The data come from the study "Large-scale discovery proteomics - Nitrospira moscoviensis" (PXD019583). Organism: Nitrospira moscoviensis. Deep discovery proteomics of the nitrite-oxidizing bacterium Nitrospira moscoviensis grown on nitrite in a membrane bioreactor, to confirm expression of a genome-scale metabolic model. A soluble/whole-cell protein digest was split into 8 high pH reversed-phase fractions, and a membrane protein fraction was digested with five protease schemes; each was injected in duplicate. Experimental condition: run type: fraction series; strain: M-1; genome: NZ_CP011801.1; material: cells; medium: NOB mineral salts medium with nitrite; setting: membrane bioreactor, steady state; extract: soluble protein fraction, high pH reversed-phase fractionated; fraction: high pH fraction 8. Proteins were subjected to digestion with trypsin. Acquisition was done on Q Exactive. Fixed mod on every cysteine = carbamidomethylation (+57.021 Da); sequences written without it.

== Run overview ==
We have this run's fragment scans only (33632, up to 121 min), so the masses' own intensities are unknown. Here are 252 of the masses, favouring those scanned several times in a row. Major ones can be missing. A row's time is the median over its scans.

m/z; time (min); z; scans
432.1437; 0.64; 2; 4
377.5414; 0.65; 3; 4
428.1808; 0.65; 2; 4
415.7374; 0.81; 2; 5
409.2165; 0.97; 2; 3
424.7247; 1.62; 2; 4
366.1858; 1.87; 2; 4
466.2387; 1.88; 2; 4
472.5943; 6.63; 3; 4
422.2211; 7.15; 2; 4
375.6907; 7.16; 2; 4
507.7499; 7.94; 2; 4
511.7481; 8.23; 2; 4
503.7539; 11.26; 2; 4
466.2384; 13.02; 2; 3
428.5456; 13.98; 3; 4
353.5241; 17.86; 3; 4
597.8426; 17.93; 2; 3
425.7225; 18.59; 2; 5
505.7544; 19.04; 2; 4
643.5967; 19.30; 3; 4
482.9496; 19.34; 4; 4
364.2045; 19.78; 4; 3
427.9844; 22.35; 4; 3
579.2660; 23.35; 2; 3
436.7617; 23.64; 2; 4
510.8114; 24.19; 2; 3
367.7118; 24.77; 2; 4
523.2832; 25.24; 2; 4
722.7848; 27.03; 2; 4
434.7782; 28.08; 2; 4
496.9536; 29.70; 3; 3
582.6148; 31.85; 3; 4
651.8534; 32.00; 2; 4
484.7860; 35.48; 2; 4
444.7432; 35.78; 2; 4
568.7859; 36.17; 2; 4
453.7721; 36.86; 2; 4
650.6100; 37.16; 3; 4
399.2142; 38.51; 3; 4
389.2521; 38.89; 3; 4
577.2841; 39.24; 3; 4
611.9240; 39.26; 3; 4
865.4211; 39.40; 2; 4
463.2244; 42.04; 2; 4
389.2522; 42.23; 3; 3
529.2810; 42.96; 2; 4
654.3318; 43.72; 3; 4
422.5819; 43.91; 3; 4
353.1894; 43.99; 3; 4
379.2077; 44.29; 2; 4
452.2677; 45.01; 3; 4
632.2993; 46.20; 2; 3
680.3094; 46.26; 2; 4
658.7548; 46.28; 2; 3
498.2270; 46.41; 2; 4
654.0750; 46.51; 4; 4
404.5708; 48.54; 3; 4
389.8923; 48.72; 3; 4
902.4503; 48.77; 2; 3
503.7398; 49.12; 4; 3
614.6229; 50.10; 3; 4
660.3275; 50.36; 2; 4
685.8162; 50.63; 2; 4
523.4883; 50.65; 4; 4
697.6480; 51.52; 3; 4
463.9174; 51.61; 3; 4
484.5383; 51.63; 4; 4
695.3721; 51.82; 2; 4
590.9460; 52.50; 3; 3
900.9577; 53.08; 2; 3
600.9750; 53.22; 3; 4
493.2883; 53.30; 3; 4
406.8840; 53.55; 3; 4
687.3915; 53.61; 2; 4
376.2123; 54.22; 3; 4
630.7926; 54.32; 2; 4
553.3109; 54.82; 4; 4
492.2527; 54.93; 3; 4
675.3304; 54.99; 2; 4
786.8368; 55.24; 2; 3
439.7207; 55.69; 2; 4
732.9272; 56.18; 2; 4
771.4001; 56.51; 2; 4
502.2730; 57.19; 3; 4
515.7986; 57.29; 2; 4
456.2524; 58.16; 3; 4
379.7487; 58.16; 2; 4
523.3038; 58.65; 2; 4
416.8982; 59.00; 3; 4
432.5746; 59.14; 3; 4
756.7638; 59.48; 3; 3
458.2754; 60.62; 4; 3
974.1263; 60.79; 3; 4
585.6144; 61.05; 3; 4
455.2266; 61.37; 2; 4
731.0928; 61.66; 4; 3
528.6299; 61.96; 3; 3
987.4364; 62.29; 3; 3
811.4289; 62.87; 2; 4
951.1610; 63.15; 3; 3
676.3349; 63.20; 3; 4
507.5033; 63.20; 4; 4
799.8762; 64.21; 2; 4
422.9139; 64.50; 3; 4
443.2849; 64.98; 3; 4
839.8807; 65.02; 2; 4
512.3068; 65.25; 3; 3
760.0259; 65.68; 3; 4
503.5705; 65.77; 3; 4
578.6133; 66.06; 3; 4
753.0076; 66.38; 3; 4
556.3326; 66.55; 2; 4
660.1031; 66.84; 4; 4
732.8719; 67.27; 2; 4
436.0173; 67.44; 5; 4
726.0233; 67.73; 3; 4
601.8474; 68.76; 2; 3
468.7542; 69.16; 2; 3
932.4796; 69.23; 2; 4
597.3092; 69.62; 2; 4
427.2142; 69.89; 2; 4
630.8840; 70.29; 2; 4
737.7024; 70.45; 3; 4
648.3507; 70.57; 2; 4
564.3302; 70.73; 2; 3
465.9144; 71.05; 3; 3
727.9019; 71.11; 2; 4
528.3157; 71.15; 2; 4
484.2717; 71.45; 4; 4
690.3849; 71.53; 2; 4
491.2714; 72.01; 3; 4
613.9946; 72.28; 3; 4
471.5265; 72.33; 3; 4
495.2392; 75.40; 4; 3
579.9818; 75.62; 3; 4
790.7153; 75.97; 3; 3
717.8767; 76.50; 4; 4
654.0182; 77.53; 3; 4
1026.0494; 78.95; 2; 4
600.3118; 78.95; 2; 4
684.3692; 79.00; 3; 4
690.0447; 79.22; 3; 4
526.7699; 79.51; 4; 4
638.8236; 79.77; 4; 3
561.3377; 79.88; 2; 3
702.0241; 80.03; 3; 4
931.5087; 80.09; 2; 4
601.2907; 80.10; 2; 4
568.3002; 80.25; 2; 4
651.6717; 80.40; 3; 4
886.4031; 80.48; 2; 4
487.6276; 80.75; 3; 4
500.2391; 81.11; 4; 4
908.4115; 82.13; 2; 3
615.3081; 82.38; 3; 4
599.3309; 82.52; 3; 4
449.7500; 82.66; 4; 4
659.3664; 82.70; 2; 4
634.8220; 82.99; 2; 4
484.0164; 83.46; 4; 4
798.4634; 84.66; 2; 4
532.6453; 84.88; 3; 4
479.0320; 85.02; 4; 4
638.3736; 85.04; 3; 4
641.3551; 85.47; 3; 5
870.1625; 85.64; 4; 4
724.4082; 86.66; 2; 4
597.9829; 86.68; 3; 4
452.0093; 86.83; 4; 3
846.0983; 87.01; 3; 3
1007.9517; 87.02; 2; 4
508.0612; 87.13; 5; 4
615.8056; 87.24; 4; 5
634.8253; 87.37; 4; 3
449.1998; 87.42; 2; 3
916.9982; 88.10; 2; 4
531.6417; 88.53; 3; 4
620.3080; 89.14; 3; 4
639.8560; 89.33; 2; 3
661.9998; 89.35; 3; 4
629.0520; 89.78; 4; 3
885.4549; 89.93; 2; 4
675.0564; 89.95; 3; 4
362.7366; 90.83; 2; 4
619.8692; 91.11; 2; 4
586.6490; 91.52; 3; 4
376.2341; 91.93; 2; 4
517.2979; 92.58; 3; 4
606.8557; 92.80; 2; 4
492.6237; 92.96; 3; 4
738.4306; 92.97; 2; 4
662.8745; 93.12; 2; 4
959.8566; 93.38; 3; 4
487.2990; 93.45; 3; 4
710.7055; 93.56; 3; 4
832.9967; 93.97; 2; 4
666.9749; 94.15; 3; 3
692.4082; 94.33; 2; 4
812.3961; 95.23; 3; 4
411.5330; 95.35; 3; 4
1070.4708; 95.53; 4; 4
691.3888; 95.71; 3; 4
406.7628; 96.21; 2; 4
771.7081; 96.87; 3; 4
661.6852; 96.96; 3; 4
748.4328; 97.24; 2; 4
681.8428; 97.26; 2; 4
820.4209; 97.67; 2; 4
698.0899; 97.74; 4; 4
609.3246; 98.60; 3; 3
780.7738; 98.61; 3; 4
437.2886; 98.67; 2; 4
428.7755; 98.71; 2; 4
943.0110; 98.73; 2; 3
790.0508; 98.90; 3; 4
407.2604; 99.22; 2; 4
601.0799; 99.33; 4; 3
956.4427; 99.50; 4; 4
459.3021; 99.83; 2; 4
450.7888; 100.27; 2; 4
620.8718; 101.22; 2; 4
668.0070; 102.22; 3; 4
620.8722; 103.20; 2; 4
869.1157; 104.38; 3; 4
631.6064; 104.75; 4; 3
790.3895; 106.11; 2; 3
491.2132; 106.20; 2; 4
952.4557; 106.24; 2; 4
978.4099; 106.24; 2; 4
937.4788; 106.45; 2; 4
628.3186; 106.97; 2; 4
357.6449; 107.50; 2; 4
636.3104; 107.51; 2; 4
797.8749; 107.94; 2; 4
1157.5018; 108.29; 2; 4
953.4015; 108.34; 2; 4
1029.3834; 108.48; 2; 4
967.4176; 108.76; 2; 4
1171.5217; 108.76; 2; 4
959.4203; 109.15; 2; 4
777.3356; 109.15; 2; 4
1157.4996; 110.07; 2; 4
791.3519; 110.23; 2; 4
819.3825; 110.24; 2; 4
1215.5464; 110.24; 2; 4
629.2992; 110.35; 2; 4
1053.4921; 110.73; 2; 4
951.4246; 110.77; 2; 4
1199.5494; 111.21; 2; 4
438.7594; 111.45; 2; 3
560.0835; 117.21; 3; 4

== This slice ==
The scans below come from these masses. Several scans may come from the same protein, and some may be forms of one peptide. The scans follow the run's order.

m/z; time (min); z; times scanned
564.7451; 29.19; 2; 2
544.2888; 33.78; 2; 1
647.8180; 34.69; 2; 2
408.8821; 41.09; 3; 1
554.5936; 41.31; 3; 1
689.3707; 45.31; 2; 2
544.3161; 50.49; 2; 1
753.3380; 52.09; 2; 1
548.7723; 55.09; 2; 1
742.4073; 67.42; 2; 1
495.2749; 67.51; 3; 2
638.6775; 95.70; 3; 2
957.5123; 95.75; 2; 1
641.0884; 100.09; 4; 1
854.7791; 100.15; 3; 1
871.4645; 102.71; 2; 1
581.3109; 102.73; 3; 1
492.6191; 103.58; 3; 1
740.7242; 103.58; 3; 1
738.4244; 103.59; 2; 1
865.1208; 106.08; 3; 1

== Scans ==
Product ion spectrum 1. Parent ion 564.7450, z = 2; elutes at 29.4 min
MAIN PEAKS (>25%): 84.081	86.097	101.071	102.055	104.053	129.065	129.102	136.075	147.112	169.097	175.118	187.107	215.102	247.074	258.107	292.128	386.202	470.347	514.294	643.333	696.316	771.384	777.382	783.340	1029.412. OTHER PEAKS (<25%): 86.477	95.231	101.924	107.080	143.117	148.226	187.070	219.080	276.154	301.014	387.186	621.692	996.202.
Possible sequences:
1) VDMSEYQEK [99%]
From: Negative regulator of genetic competence ClpC/MecB (clpC, A0A0K2GD33)
Marked peaks: 84.081 is K-NH3 immonium, 101.071 is Q immonium, 102.055 is E immonium, 104.053 is M immonium, 129.102 is y1-H2O, 136.075 is Y immonium, 147.112 is y1, 187.107 is a2, 215.102 is b2, 219.080 is internal MS, 247.074 is internal DM, 258.107 is internal QE, 276.154 is y2, 292.128 is internal YQ, 386.202 is y3-H2O, 387.186 is y3-NH3, 696.316 is y5, 783.340 is y6, 1029.412 is y8

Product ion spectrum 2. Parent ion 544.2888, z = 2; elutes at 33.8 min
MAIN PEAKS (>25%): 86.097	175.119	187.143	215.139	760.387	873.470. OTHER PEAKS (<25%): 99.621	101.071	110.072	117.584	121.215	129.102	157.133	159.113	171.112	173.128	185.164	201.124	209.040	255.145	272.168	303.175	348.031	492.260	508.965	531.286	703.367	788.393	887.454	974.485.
Possible sequences:
1) LSVEQVEQR [99%]
From: Uncharacterized protein (NITMOv2_0686, A0A0K2G937)
Marked peaks: 86.097 is L/I immonium, 101.071 is Q immonium, 173.128 is a2, 175.119 is y1, 201.124 is b2, 303.175 is y2, 531.286 is y4, 788.393 is y6, 887.454 is y7, 974.485 is y8

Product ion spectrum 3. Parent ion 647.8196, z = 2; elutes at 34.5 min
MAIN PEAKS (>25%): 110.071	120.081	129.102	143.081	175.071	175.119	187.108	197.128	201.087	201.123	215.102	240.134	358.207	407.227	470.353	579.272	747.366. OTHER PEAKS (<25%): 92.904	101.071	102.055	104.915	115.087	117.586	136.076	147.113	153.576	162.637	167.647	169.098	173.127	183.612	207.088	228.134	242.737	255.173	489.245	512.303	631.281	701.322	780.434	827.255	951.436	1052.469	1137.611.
Possible sequences: unknown

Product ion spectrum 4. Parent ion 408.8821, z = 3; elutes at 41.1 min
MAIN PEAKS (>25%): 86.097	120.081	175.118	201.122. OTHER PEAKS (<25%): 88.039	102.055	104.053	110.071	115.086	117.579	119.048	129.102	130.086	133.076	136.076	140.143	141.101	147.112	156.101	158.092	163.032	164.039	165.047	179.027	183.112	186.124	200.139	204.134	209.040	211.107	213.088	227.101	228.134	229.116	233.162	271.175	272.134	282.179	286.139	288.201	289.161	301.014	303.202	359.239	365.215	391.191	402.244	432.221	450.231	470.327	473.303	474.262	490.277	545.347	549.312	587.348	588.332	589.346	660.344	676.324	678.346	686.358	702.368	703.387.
Possible sequences:
1) KSFSPEFLNR [99%]
From: Negative regulator of genetic competence ClpC/MecB (clpC, A0A0K2GD33)
Marked peaks: 86.097 is L/I immonium, 102.055 is E immonium, 120.081 is F immonium, 158.092 is y1-NH3, 175.118 is y1, 272.134 is y2-NH3, 289.161 is y2, 402.244 is y3, 432.221 is b4-H2O, 450.231 is b4, 549.312 is y4, 660.344 is y5-H2O, 676.324 is b6
Apparently also in the isolation window: LNVMAIR [z=2] - 228.134 is b2, 288.201 is y2, 359.239 is y3, 490.277 is y4, 589.346 is y5, 703.387 is y6

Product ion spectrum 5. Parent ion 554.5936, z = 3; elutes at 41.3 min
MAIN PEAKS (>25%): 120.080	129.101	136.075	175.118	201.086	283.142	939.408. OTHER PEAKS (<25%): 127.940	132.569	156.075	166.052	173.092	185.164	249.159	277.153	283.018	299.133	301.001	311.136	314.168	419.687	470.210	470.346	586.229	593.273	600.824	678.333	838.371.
Possible sequences:
1) EAIYFVTCTNCKR [99%]
From: Uncharacterized protein (NITMOv2_0686, A0A0K2G937)
Marked peaks: 120.080 is F immonium, 136.075 is Y immonium, 173.092 is a2, 175.118 is y1, 201.086 is b2, 249.159 is internal IY-CO, 277.153 is internal IY, 283.142 is internal YF-CO, 311.136 is internal YF, 314.168 is b3, 419.687 is y6++, 470.210 is y7++, 593.273 is y9++, 678.333 is y5, 838.371 is y6, 939.408 is y7

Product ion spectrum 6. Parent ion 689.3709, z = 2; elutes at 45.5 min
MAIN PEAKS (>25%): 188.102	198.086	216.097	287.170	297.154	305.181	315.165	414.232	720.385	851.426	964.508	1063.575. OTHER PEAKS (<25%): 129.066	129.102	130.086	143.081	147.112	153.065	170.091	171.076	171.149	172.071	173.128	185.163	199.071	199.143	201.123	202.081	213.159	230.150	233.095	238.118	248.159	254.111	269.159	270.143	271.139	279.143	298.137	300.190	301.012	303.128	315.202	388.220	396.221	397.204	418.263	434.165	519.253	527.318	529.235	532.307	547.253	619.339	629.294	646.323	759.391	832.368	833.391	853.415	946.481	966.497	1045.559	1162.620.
Possible sequences:
1) NTVVIMTSNIGTK [99%]
From: Negative regulator of genetic competence ClpC/MecB (clpC, A0A0K2GD33)
Marked peaks: 129.102 is y1-H2O, 130.086 is y1-NH3, 147.112 is y1, 171.149 is internal VV-CO, 173.128 is internal TV-CO, 185.163 is internal VI-CO, 188.102 is a2, 198.086 is b2-H2O, 199.071 is b2-NH3, 199.143 is internal VV, 201.123 is internal TV, 202.081 is internal SN, 213.159 is internal VI, 216.097 is b2, 230.150 is y2-H2O, 233.095 is internal MT, 248.159 is y2, 287.170 is a3, 297.154 is b3-H2O, 298.137 is b3-NH3, 300.190 is internal TVV, 303.128 is internal TSN, 305.181 is y3, 315.165 is b3, 396.221 is b4-H2O, 397.204 is b4-NH3, 414.232 is b4, 418.263 is y4, 527.318 is b5, 532.307 is y5, 619.339 is y6, 720.385 is y7, 851.426 is y8, 964.508 is y9, 1045.559 is y10-H2O, 1063.575 is y10

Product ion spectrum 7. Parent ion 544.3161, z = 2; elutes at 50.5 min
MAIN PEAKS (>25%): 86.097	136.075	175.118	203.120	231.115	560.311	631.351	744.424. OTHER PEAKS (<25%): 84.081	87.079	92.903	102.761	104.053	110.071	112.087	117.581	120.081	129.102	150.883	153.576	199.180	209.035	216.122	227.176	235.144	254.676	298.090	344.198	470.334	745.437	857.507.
Possible sequences:
1) MVLLAGTVAGR [99%]
From: Pyruvate kinase (pyk, A0A0K2GJ54)
Marked peaks: 86.097 is L/I immonium, 104.053 is M immonium, 112.087 is R-NH3 immonium, 175.118 is y1, 199.180 is internal LL-CO, 203.120 is a2, 227.176 is internal LL, 231.115 is b2, 344.198 is b3, 560.311 is y6, 631.351 is y7, 744.424 is y8, 857.507 is y9

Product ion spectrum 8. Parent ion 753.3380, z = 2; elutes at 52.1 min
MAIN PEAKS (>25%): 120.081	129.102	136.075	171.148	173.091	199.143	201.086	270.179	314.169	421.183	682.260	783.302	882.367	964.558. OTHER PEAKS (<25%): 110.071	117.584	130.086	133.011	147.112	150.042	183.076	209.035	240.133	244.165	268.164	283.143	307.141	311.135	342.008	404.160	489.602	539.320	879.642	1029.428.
Relative to scan 5, this peptide measures about 156.10 Da lighter. Shared peaks include that scan's b2 and b3. Shifted by that mass: scan 5's y6 to 682.260 (y5 here), y7 to 783.302 (y6 here).
Possible sequences:
1) EAIYFVTCTNCK [99%]
From: Uncharacterized protein (NITMOv2_0686, A0A0K2G937)
Marked peaks: 120.081 is F immonium, 129.102 is y1-H2O, 130.086 is y1-NH3, 136.075 is Y immonium, 147.112 is y1, 173.091 is a2, 183.076 is b2-H2O, 201.086 is b2, 283.143 is internal YF-CO, 307.141 is y2, 311.135 is internal YF, 314.169 is b3, 404.160 is y3-NH3, 421.183 is y3, 682.260 is y5, 783.302 is y6, 882.367 is y7

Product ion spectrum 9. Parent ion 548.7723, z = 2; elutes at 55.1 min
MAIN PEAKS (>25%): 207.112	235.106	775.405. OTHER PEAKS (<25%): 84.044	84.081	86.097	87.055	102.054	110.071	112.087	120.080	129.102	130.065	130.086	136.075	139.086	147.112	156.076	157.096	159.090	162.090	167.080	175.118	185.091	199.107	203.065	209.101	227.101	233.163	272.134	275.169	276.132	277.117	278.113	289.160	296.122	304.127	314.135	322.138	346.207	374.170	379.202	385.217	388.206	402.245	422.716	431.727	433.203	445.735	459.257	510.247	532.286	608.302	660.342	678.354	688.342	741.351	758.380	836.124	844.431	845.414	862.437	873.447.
Relative to scan 4, the neutral mass is about 128.09 Da lighter. Recurring here: that scan's y1, y2 and y3. Moved by the same mass: that scan's b4 to 322.138 (b3 here).
Possible sequences:
1) SFSPEFLNR [99%]
From: Negative regulator of genetic competence ClpC/MecB (clpC, A0A0K2GD33)
Marked peaks: 84.044 is E-H2O immonium, 86.097 is L/I immonium, 87.055 is N immonium, 102.054 is E immonium, 112.087 is R-NH3 immonium, 120.080 is F immonium, 157.096 is internal SP-CO, 167.080 is internal SP-H2O, 175.118 is y1, 185.091 is internal SP, 199.107 is internal PE-CO, 207.112 is a2, 227.101 is internal PE, 235.106 is b2, 272.134 is y2-NH3, 277.117 is internal EF, 289.160 is y2, 296.122 is internal SPE-H2O, 304.127 is b3-H2O, 314.135 is internal SPE, 322.138 is b3, 374.170 is internal PEF, 379.202 is y6-H2O++, 385.217 is y3-NH3, 388.206 is y6++, 402.245 is y3, 422.716 is y7-H2O++, 431.727 is y7++, 532.286 is y4-NH3, 660.342 is y5-H2O, 678.354 is y5, 758.380 is y6-NH3, 775.405 is y6, 844.431 is y7-H2O, 845.414 is y7-NH3, 862.437 is y7

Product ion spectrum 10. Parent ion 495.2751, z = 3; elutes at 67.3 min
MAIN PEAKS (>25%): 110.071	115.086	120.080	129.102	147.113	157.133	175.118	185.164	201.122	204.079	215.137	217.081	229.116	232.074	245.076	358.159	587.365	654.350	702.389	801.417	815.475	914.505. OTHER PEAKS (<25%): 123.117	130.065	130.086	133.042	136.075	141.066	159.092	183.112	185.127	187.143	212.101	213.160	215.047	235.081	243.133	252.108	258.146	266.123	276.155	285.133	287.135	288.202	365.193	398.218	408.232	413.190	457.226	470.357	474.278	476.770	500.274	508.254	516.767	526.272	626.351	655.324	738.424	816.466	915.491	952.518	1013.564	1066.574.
Possible sequences:
1) IDEIVIFHQLEK [99%]
From: Negative regulator of genetic competence ClpC/MecB (clpC, A0A0K2GD33)
Marked peaks: 110.071 is H immonium, 120.080 is F immonium, 129.102 is y1-H2O, 130.065 is y2-NH3++, 130.086 is y1-NH3, 147.113 is y1, 201.122 is a2, 229.116 is b2, 258.146 is y2-H2O, 276.155 is y2, 358.159 is b3, 398.218 is internal IFH, 413.190 is internal FHQ, 457.226 is internal DEIV, 500.274 is y4-NH3, 526.272 is internal IFHQ, 654.350 is y5, 801.417 is y6, 914.505 is y7, 1013.564 is y8
Apparently also in the isolation window: ACALNHLDIWIR [z=3] - 175.118 is y1, 232.074 is b2, 288.202 is y2, 474.278 is y3, 587.365 is y4, 702.389 is y5, 815.475 is y6, 1066.574 is y8

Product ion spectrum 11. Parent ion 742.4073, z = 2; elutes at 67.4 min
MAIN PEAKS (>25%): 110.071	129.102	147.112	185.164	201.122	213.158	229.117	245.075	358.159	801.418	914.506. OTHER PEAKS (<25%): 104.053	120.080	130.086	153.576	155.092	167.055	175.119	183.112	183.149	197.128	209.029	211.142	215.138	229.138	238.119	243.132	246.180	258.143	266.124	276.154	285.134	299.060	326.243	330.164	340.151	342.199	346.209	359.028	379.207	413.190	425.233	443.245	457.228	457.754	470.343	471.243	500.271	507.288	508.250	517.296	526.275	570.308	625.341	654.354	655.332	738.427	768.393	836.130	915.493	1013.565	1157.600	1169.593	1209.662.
The same neutral mass as scan 10, in a different charge state and at about the same time. Shared peaks include scan 10's b2, b3, y1, y2, y5, y6, y7 and y8.
Possible sequences:
1) IDEIVIFHQLEK [99%]
From: Negative regulator of genetic competence ClpC/MecB (clpC, A0A0K2GD33)
Marked peaks: 110.071 is H immonium, 120.080 is F immonium, 129.102 is y1-H2O, 130.086 is y1-NH3, 147.112 is y1, 185.164 is internal IV-CO, 201.122 is a2, 213.158 is internal IV, 215.138 is internal EI-CO, 229.117 is b2, 243.132 is internal EI, 245.075 is internal DE, 258.143 is y2-H2O, 266.124 is internal HQ, 276.154 is y2, 285.134 is internal FH, 326.243 is internal IVI, 330.164 is a3, 340.151 is b3-H2O, 342.199 is internal EIV, 358.159 is b3, 379.207 is internal HQL, 413.190 is internal FHQ, 443.245 is a4, 457.228 is internal DEIV, 457.754 is y7++, 471.243 is b4, 500.271 is y4-NH3, 507.288 is y8++, 508.250 is internal HQLE, 517.296 is y4, 526.275 is internal IFHQ, 570.308 is b5, 654.354 is y5, 801.418 is y6, 914.506 is y7, 1013.565 is y8

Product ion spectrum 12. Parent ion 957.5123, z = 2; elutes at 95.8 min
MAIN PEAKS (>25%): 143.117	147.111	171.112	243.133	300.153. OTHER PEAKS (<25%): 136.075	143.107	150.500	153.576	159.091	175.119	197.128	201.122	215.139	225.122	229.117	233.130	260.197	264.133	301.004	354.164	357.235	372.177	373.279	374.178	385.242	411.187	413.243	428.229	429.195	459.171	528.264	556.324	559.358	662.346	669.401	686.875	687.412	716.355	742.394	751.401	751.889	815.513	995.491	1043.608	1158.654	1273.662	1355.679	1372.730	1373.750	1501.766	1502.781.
Possible sequences:
1) GIEIEVDDEVKQWLIK [99%]
From: Negative regulator of genetic competence ClpC/MecB (clpC, A0A0K2GD33)
Marked peaks: 143.117 is a2, 147.111 is y1, 159.091 is W immonium, 171.112 is b2, 201.122 is internal EV-CO, 215.139 is internal IE-CO, 225.122 is internal IE-H2O, 229.117 is internal EV, 243.133 is internal IE, 260.197 is y2, 300.153 is b3, 354.164 is internal EIE-H2O, 372.177 is internal EIE, 373.279 is y3, 385.242 is a4, 413.243 is b4, 428.229 is internal QWL, 459.171 is internal EVDD, 556.324 is internal KQWL, 559.358 is y4, 686.875 is y11++, 687.412 is y5, 742.394 is y12-H2O++, 751.401 is y12++, 815.513 is y6, 1043.608 is y8, 1158.654 is y9, 1273.662 is y10, 1355.679 is b12, 1372.730 is y11, 1501.766 is y12, 1502.781 is y12 iso1

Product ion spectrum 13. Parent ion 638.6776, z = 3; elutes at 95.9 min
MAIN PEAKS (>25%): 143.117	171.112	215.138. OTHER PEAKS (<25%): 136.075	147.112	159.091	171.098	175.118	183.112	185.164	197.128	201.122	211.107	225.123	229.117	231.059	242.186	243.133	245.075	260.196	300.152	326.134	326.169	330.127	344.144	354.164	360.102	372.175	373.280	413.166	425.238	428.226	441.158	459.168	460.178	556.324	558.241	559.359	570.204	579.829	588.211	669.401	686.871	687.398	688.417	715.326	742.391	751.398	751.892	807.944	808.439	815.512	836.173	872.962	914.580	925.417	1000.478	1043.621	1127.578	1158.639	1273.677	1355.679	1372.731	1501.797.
Same neutral mass as scan 12, in a different charge state and at about the same time. Recurring here: that scan's y6, y8, y9, y10, y11, y11++, y12 and y12++.
Possible sequences:
1) GIEIEVDDEVKQWLIK [99%]
From: Negative regulator of genetic competence ClpC/MecB (clpC, A0A0K2GD33)
Marked peaks: 143.117 is a2, 147.112 is y1, 159.091 is W immonium, 171.112 is b2, 201.122 is internal EV-CO, 211.107 is internal EV-H2O, 215.138 is internal IE-CO, 225.123 is internal IE-H2O, 229.117 is internal EV, 231.059 is internal DD, 242.186 is y2-H2O, 243.133 is internal IE, 245.075 is internal DE, 260.196 is y2, 300.152 is b3, 326.134 is internal EVD-H2O, 330.127 is internal VDD, 344.144 is internal EVD, 354.164 is internal EIE-H2O, 360.102 is internal DDE, 372.175 is internal EIE, 373.280 is y3, 428.226 is internal QWL, 459.168 is internal EVDD, 556.324 is internal KQWL, 559.359 is y4, 579.829 is y9++, 686.871 is y11++, 742.391 is y12-H2O++, 751.398 is y12++, 807.944 is y13++, 808.439 is y13++ iso1, 815.512 is y6, 914.580 is y7, 1043.621 is y8, 1158.639 is y9, 1273.677 is y10, 1355.679 is b12, 1372.731 is y11, 1501.797 is y12

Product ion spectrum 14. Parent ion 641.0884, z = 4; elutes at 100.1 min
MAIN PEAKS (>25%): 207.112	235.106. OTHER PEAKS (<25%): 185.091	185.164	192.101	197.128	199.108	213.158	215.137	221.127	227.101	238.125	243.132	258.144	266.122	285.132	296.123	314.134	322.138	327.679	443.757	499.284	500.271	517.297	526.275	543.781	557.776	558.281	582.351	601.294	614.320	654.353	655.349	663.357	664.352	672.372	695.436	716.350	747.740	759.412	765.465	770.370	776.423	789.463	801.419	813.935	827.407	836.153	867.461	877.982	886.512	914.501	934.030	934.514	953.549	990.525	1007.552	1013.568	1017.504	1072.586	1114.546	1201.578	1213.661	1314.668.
Against scan 10, the neutral mass is about 1077.52 Da heavier. The peaks in common include scan 10's y5, y6, y7 and y8.
Possible sequences:
1) SFSPEFLNRIDEIVIFHQLEK [90%]
From: Negative regulator of genetic competence ClpC/MecB (clpC, A0A0K2GD33)
Marked peaks: 185.091 is internal SP, 185.164 is internal IV-CO, 199.108 is internal PE-CO, 207.112 is a2, 213.158 is internal IV, 215.137 is internal EI-CO, 227.101 is internal PE, 235.106 is b2, 243.132 is internal EI, 258.144 is y2-H2O, 266.122 is internal HQ, 285.132 is internal FH, 296.123 is internal SPE-H2O, 314.134 is internal SPE, 322.138 is b3, 327.679 is y5++, 499.284 is y4-H2O, 500.271 is y4-NH3, 517.297 is y4, 526.275 is internal IFHQ, 601.294 is internal PEFLN, 654.353 is y5, 776.423 is y19+++, 801.419 is y6, 914.501 is y7, 934.030 is y15++, 1007.552 is y16++, 1013.568 is y8

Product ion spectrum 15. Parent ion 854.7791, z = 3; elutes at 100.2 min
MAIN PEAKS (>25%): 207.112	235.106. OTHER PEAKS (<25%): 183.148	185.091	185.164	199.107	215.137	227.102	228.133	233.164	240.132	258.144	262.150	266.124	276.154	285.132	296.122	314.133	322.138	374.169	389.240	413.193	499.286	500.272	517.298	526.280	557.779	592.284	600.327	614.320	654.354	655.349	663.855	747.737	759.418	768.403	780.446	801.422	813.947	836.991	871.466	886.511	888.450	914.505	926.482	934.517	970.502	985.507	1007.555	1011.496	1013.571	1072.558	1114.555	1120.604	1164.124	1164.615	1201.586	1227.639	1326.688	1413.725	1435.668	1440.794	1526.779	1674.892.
Possible sequences:
1) SFSPEFLNRIDEIVIFHQLEK as its M+1 isotope [98%]
From: Negative regulator of genetic competence ClpC/MecB (clpC, A0A0K2GD33)
Marked peaks: 185.091 is internal SP, 199.107 is internal PE-CO, 207.112 is a2, 227.102 is internal PE, 228.133 is internal LN, 235.106 is b2, 258.144 is y2-H2O, 266.124 is internal HQ, 276.154 is y2, 285.132 is internal FH, 296.122 is internal SPE-H2O, 314.133 is internal SPE, 322.138 is b3, 374.169 is internal PEF, 389.240 is y3, 413.193 is internal FHQ, 499.286 is y4-H2O, 500.272 is y4-NH3, 517.298 is y4, 654.354 is y5, 801.422 is y6, 914.505 is y7, 1007.555 is y16++, 1013.571 is y8, 1120.604 is y18++, 1164.124 is y19++, 1435.668 is b12

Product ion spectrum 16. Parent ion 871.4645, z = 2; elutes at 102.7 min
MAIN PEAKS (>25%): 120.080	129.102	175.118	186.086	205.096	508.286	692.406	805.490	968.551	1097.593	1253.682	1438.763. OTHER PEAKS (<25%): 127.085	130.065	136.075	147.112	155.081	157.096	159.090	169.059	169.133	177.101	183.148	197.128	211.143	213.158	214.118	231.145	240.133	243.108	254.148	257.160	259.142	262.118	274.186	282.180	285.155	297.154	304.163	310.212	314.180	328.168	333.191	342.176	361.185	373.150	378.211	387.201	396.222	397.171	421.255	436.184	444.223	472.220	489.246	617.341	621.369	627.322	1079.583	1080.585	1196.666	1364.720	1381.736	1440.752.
Possible sequences:
1) FGVGQGVEYLALSFVR [99%]
From: Pyruvate kinase (pyk, A0A0K2GJ54)
Marked peaks: 120.080 is F immonium, 129.102 is internal GV-CO, 136.075 is Y immonium, 157.096 is internal GV, 175.118 is y1, 177.101 is a2, 186.086 is internal GQ, 205.096 is b2, 214.118 is internal GVG, 243.108 is internal GQG, 257.160 is y2-NH3, 274.186 is y2, 285.155 is internal VGQ, 304.163 is b3, 333.191 is a4, 342.176 is internal GVGQ, 361.185 is b4, 421.255 is y3, 472.220 is b5-NH3, 489.246 is b5, 508.286 is y4, 621.369 is y5, 627.322 is b7-H2O, 692.406 is y6, 805.490 is y7, 968.551 is y8, 1079.583 is y9-H2O, 1080.585 is y9-H2O iso1, 1097.593 is y9, 1196.666 is y10, 1253.682 is y11, 1364.720 is y12-NH3, 1381.736 is y12, 1438.763 is y13

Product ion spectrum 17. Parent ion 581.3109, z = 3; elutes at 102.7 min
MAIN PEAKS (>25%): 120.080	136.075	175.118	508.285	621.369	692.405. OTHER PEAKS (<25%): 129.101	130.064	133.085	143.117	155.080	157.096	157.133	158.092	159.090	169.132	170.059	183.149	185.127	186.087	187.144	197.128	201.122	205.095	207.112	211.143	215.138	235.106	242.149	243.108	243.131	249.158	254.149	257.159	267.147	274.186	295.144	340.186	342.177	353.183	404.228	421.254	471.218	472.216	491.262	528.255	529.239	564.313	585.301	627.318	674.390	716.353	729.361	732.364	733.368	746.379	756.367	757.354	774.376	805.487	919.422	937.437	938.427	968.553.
The same neutral mass as scan 16, at another charge and at about the same time. Recurring here: scan 16's y1, y2, y3, y4, y5, y6, y7 and y8.
Possible sequences:
1) FGVGQGVEYLALSFVR [99%]
From: Pyruvate kinase (pyk, A0A0K2GJ54)
Marked peaks: 120.080 is F immonium, 129.101 is internal GV-CO, 136.075 is Y immonium, 157.096 is internal GV, 157.133 is internal LA-CO, 158.092 is y1-NH3, 175.118 is y1, 185.127 is internal LA, 186.087 is internal GQ, 201.122 is internal LS, 205.095 is b2, 207.112 is internal SF-CO, 235.106 is internal SF, 243.108 is internal GQG, 257.159 is y2-NH3, 274.186 is y2, 342.177 is internal GVGQ, 404.228 is y3-NH3, 421.254 is y3, 472.216 is b5-NH3, 491.262 is y4-NH3, 508.285 is y4, 528.255 is b6-H2O, 529.239 is b6-NH3, 621.369 is y5, 627.318 is b7-H2O, 674.390 is y6-H2O, 692.405 is y6, 746.379 is a8, 756.367 is b8-H2O, 757.354 is b8-NH3, 774.376 is b8, 805.487 is y7, 919.422 is b9-H2O, 937.437 is b9, 968.553 is y8

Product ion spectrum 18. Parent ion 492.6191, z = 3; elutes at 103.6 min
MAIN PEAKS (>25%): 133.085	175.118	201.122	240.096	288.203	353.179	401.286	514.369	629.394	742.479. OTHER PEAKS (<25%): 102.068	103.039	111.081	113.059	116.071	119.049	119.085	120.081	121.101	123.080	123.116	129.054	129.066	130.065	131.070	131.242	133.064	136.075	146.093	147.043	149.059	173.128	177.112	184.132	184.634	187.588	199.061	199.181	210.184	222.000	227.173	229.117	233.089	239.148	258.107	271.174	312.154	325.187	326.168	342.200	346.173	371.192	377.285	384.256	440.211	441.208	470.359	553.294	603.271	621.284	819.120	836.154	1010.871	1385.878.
Possible sequences:
1) EQLYSILDILIR [99%]
From: Negative regulator of genetic competence ClpC/MecB (clpC, A0A0K2GD33)
Marked peaks: 136.075 is Y immonium, 173.128 is internal SI-CO, 175.118 is y1, 199.181 is internal IL-CO, 201.122 is internal SI, 227.173 is internal IL, 229.117 is internal LD, 240.096 is b2-H2O, 258.107 is b2, 271.174 is y2-NH3, 288.203 is y2, 342.200 is internal ILD, 353.179 is b3-H2O, 371.192 is b3, 384.256 is y3-NH3, 401.286 is y3, 514.369 is y4, 603.271 is b5-H2O, 621.284 is b5, 629.394 is y5, 742.479 is y6

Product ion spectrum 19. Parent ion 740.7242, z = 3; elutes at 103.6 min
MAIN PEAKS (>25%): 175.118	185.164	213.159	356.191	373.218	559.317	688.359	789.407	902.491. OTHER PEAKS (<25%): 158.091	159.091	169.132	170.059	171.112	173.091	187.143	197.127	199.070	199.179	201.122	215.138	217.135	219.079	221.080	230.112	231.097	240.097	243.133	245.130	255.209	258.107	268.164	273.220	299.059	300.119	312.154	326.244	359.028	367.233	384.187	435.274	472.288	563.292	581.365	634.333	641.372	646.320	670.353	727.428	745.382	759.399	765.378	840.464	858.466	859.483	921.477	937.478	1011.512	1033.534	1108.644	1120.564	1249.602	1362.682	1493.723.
Possible sequences:
1) VIITATQMLESMITESVPTR [99%]
From: Pyruvate kinase (pyk, A0A0K2GJ54)
Marked peaks: 158.091 is y1-NH3, 169.132 is internal VP-CO, 173.091 is internal TA, 175.118 is y1, 185.164 is a2, 187.143 is internal IT-CO, 197.127 is internal VP, 213.159 is b2, 215.138 is internal IT, 217.135 is internal ML-CO, 219.079 is internal SM, 230.112 is internal TQ, 231.097 is internal TE, 243.133 is internal LE, 245.130 is internal ML, 326.244 is b3, 356.191 is y3-NH3, 373.218 is y3, 472.288 is y4, 559.317 is y5, 581.365 is b6-H2O, 670.353 is y6-H2O, 688.359 is y6, 727.428 is b7, 789.407 is y7, 840.464 is b8-H2O, 858.466 is b8, 902.491 is y8, 1033.534 is y9, 1120.564 is y10, 1249.602 is y11, 1362.682 is y12, 1493.723 is y13

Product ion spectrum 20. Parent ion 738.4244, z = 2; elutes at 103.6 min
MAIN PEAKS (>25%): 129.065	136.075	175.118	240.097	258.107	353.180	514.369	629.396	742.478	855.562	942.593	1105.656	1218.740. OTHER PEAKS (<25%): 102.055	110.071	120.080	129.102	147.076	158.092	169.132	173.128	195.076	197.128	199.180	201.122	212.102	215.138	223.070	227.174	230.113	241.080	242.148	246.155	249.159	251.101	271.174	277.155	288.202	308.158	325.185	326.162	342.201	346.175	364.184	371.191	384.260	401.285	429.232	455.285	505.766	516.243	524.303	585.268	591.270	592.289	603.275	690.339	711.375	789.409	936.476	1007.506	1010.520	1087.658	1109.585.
Same neutral mass as scan 18, in a different charge state and at about the same time. Shared peaks include scan 18's b2, b3, y1, y2, y3, y4, y5 and y6.
Possible sequences:
1) EQLYSILDILIR [99%]
From: Negative regulator of genetic competence ClpC/MecB (clpC, A0A0K2GD33)
Marked peaks: 102.055 is a1, 136.075 is Y immonium, 158.092 is y1-NH3, 173.128 is internal SI-CO, 175.118 is y1, 199.180 is internal IL-CO, 201.122 is internal SI, 227.174 is internal IL, 230.113 is a2, 240.097 is b2-H2O, 241.080 is b2-NH3, 242.148 is internal QL, 249.159 is internal LY-CO, 251.101 is internal YS, 258.107 is b2, 271.174 is y2-NH3, 277.155 is internal LY, 288.202 is y2, 342.201 is internal ILD, 346.175 is internal LYS-H2O, 353.180 is b3-H2O, 364.184 is internal LYS, 371.191 is b3, 384.260 is y3-NH3, 401.285 is y3, 429.232 is internal SILD, 455.285 is internal ILDI, 514.369 is y4, 516.243 is b4-H2O, 603.275 is b5-H2O, 629.396 is y5, 742.478 is y6, 855.562 is y7, 942.593 is y8, 1105.656 is y9, 1218.740 is y10

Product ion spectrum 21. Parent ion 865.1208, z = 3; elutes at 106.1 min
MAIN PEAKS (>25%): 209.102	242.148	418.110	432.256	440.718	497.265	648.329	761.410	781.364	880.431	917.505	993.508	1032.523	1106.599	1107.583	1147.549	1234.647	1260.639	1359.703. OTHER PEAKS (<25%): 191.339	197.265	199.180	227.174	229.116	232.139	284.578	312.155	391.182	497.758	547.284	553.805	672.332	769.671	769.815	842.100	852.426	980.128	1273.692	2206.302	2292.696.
Possible sequences:
1) AHPDVFNVLLQVLDDGVLTDSLGR [99%]
From: Negative regulator of genetic competence ClpC/MecB (clpC, A0A0K2GD33)
Marked peaks: 199.180 is internal LL-CO, 209.102 is b2, 227.174 is internal LL, 229.116 is internal LD, 232.139 is y2, 242.148 is internal LQ, 312.155 is internal PDV, 391.182 is b7++, 432.256 is y4, 440.718 is b8++, 497.265 is b9++, 547.284 is y5, 553.805 is b10++, 648.329 is y6, 672.332 is internal PDVFNV, 761.410 is y7, 781.364 is b7, 880.431 is b8, 917.505 is y9, 993.508 is b9, 1032.523 is y10, 1106.599 is b10, 1147.549 is y11, 1234.647 is b11, 1260.639 is y12, 1359.703 is y13

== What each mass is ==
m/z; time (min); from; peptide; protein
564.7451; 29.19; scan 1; VDMSEYQEK; clpC
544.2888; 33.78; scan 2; LSVEQVEQR; Uncharacterized protein (A0A0K2G937)
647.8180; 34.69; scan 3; unknown; -
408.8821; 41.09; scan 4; KSFSPEFLNR; clpC
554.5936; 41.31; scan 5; EAIYFVTCTNCKR; Uncharacterized protein (A0A0K2G937)
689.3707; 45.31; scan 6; NTVVIMTSNIGTK; clpC
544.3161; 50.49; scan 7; MVLLAGTVAGR; pyk
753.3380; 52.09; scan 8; EAIYFVTCTNCK; Uncharacterized protein (A0A0K2G937)
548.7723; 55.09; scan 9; SFSPEFLNR; clpC
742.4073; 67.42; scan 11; IDEIVIFHQLEK; clpC
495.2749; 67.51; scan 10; IDEIVIFHQLEK; clpC
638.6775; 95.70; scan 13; GIEIEVDDEVKQWLIK; clpC
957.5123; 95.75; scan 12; GIEIEVDDEVKQWLIK; clpC
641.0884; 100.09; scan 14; SFSPEFLNRIDEIVIFHQLEK; clpC
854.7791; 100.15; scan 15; SFSPEFLNRIDEIVIFHQLEK as its M+1 isotope; clpC
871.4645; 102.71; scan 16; FGVGQGVEYLALSFVR; pyk
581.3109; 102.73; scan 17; FGVGQGVEYLALSFVR; pyk
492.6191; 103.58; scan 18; EQLYSILDILIR; clpC
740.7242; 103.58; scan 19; VIITATQMLESMITESVPTR; pyk
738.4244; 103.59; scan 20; EQLYSILDILIR; clpC
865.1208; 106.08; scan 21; AHPDVFNVLLQVLDDGVLTDSLGR; clpC

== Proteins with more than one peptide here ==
- Scans 1, 4, 6, 9, 10, 11, 12, 13, 14, 15, 18, 20 and 21: 9 peptides of Negative regulator of genetic competence ClpC/MecB (clpC, A0A0K2GD33). These scans cover residues 569-577, 619-642, 648-660, 691-724 and 734-749 of its 808 residues.
- Scans 2, 5 and 8: 3 peptides of Uncharacterized protein (NITMOv2_0686, A0A0K2G937). These scans cover residues 23-31 and 114-126 of its 138 residues.
- Scans 7, 16, 17 and 19: 3 peptides of Pyruvate kinase (pyk, A0A0K2GJ54). These scans cover residues 204-219, 296-315 and 473-483 of its 496 residues.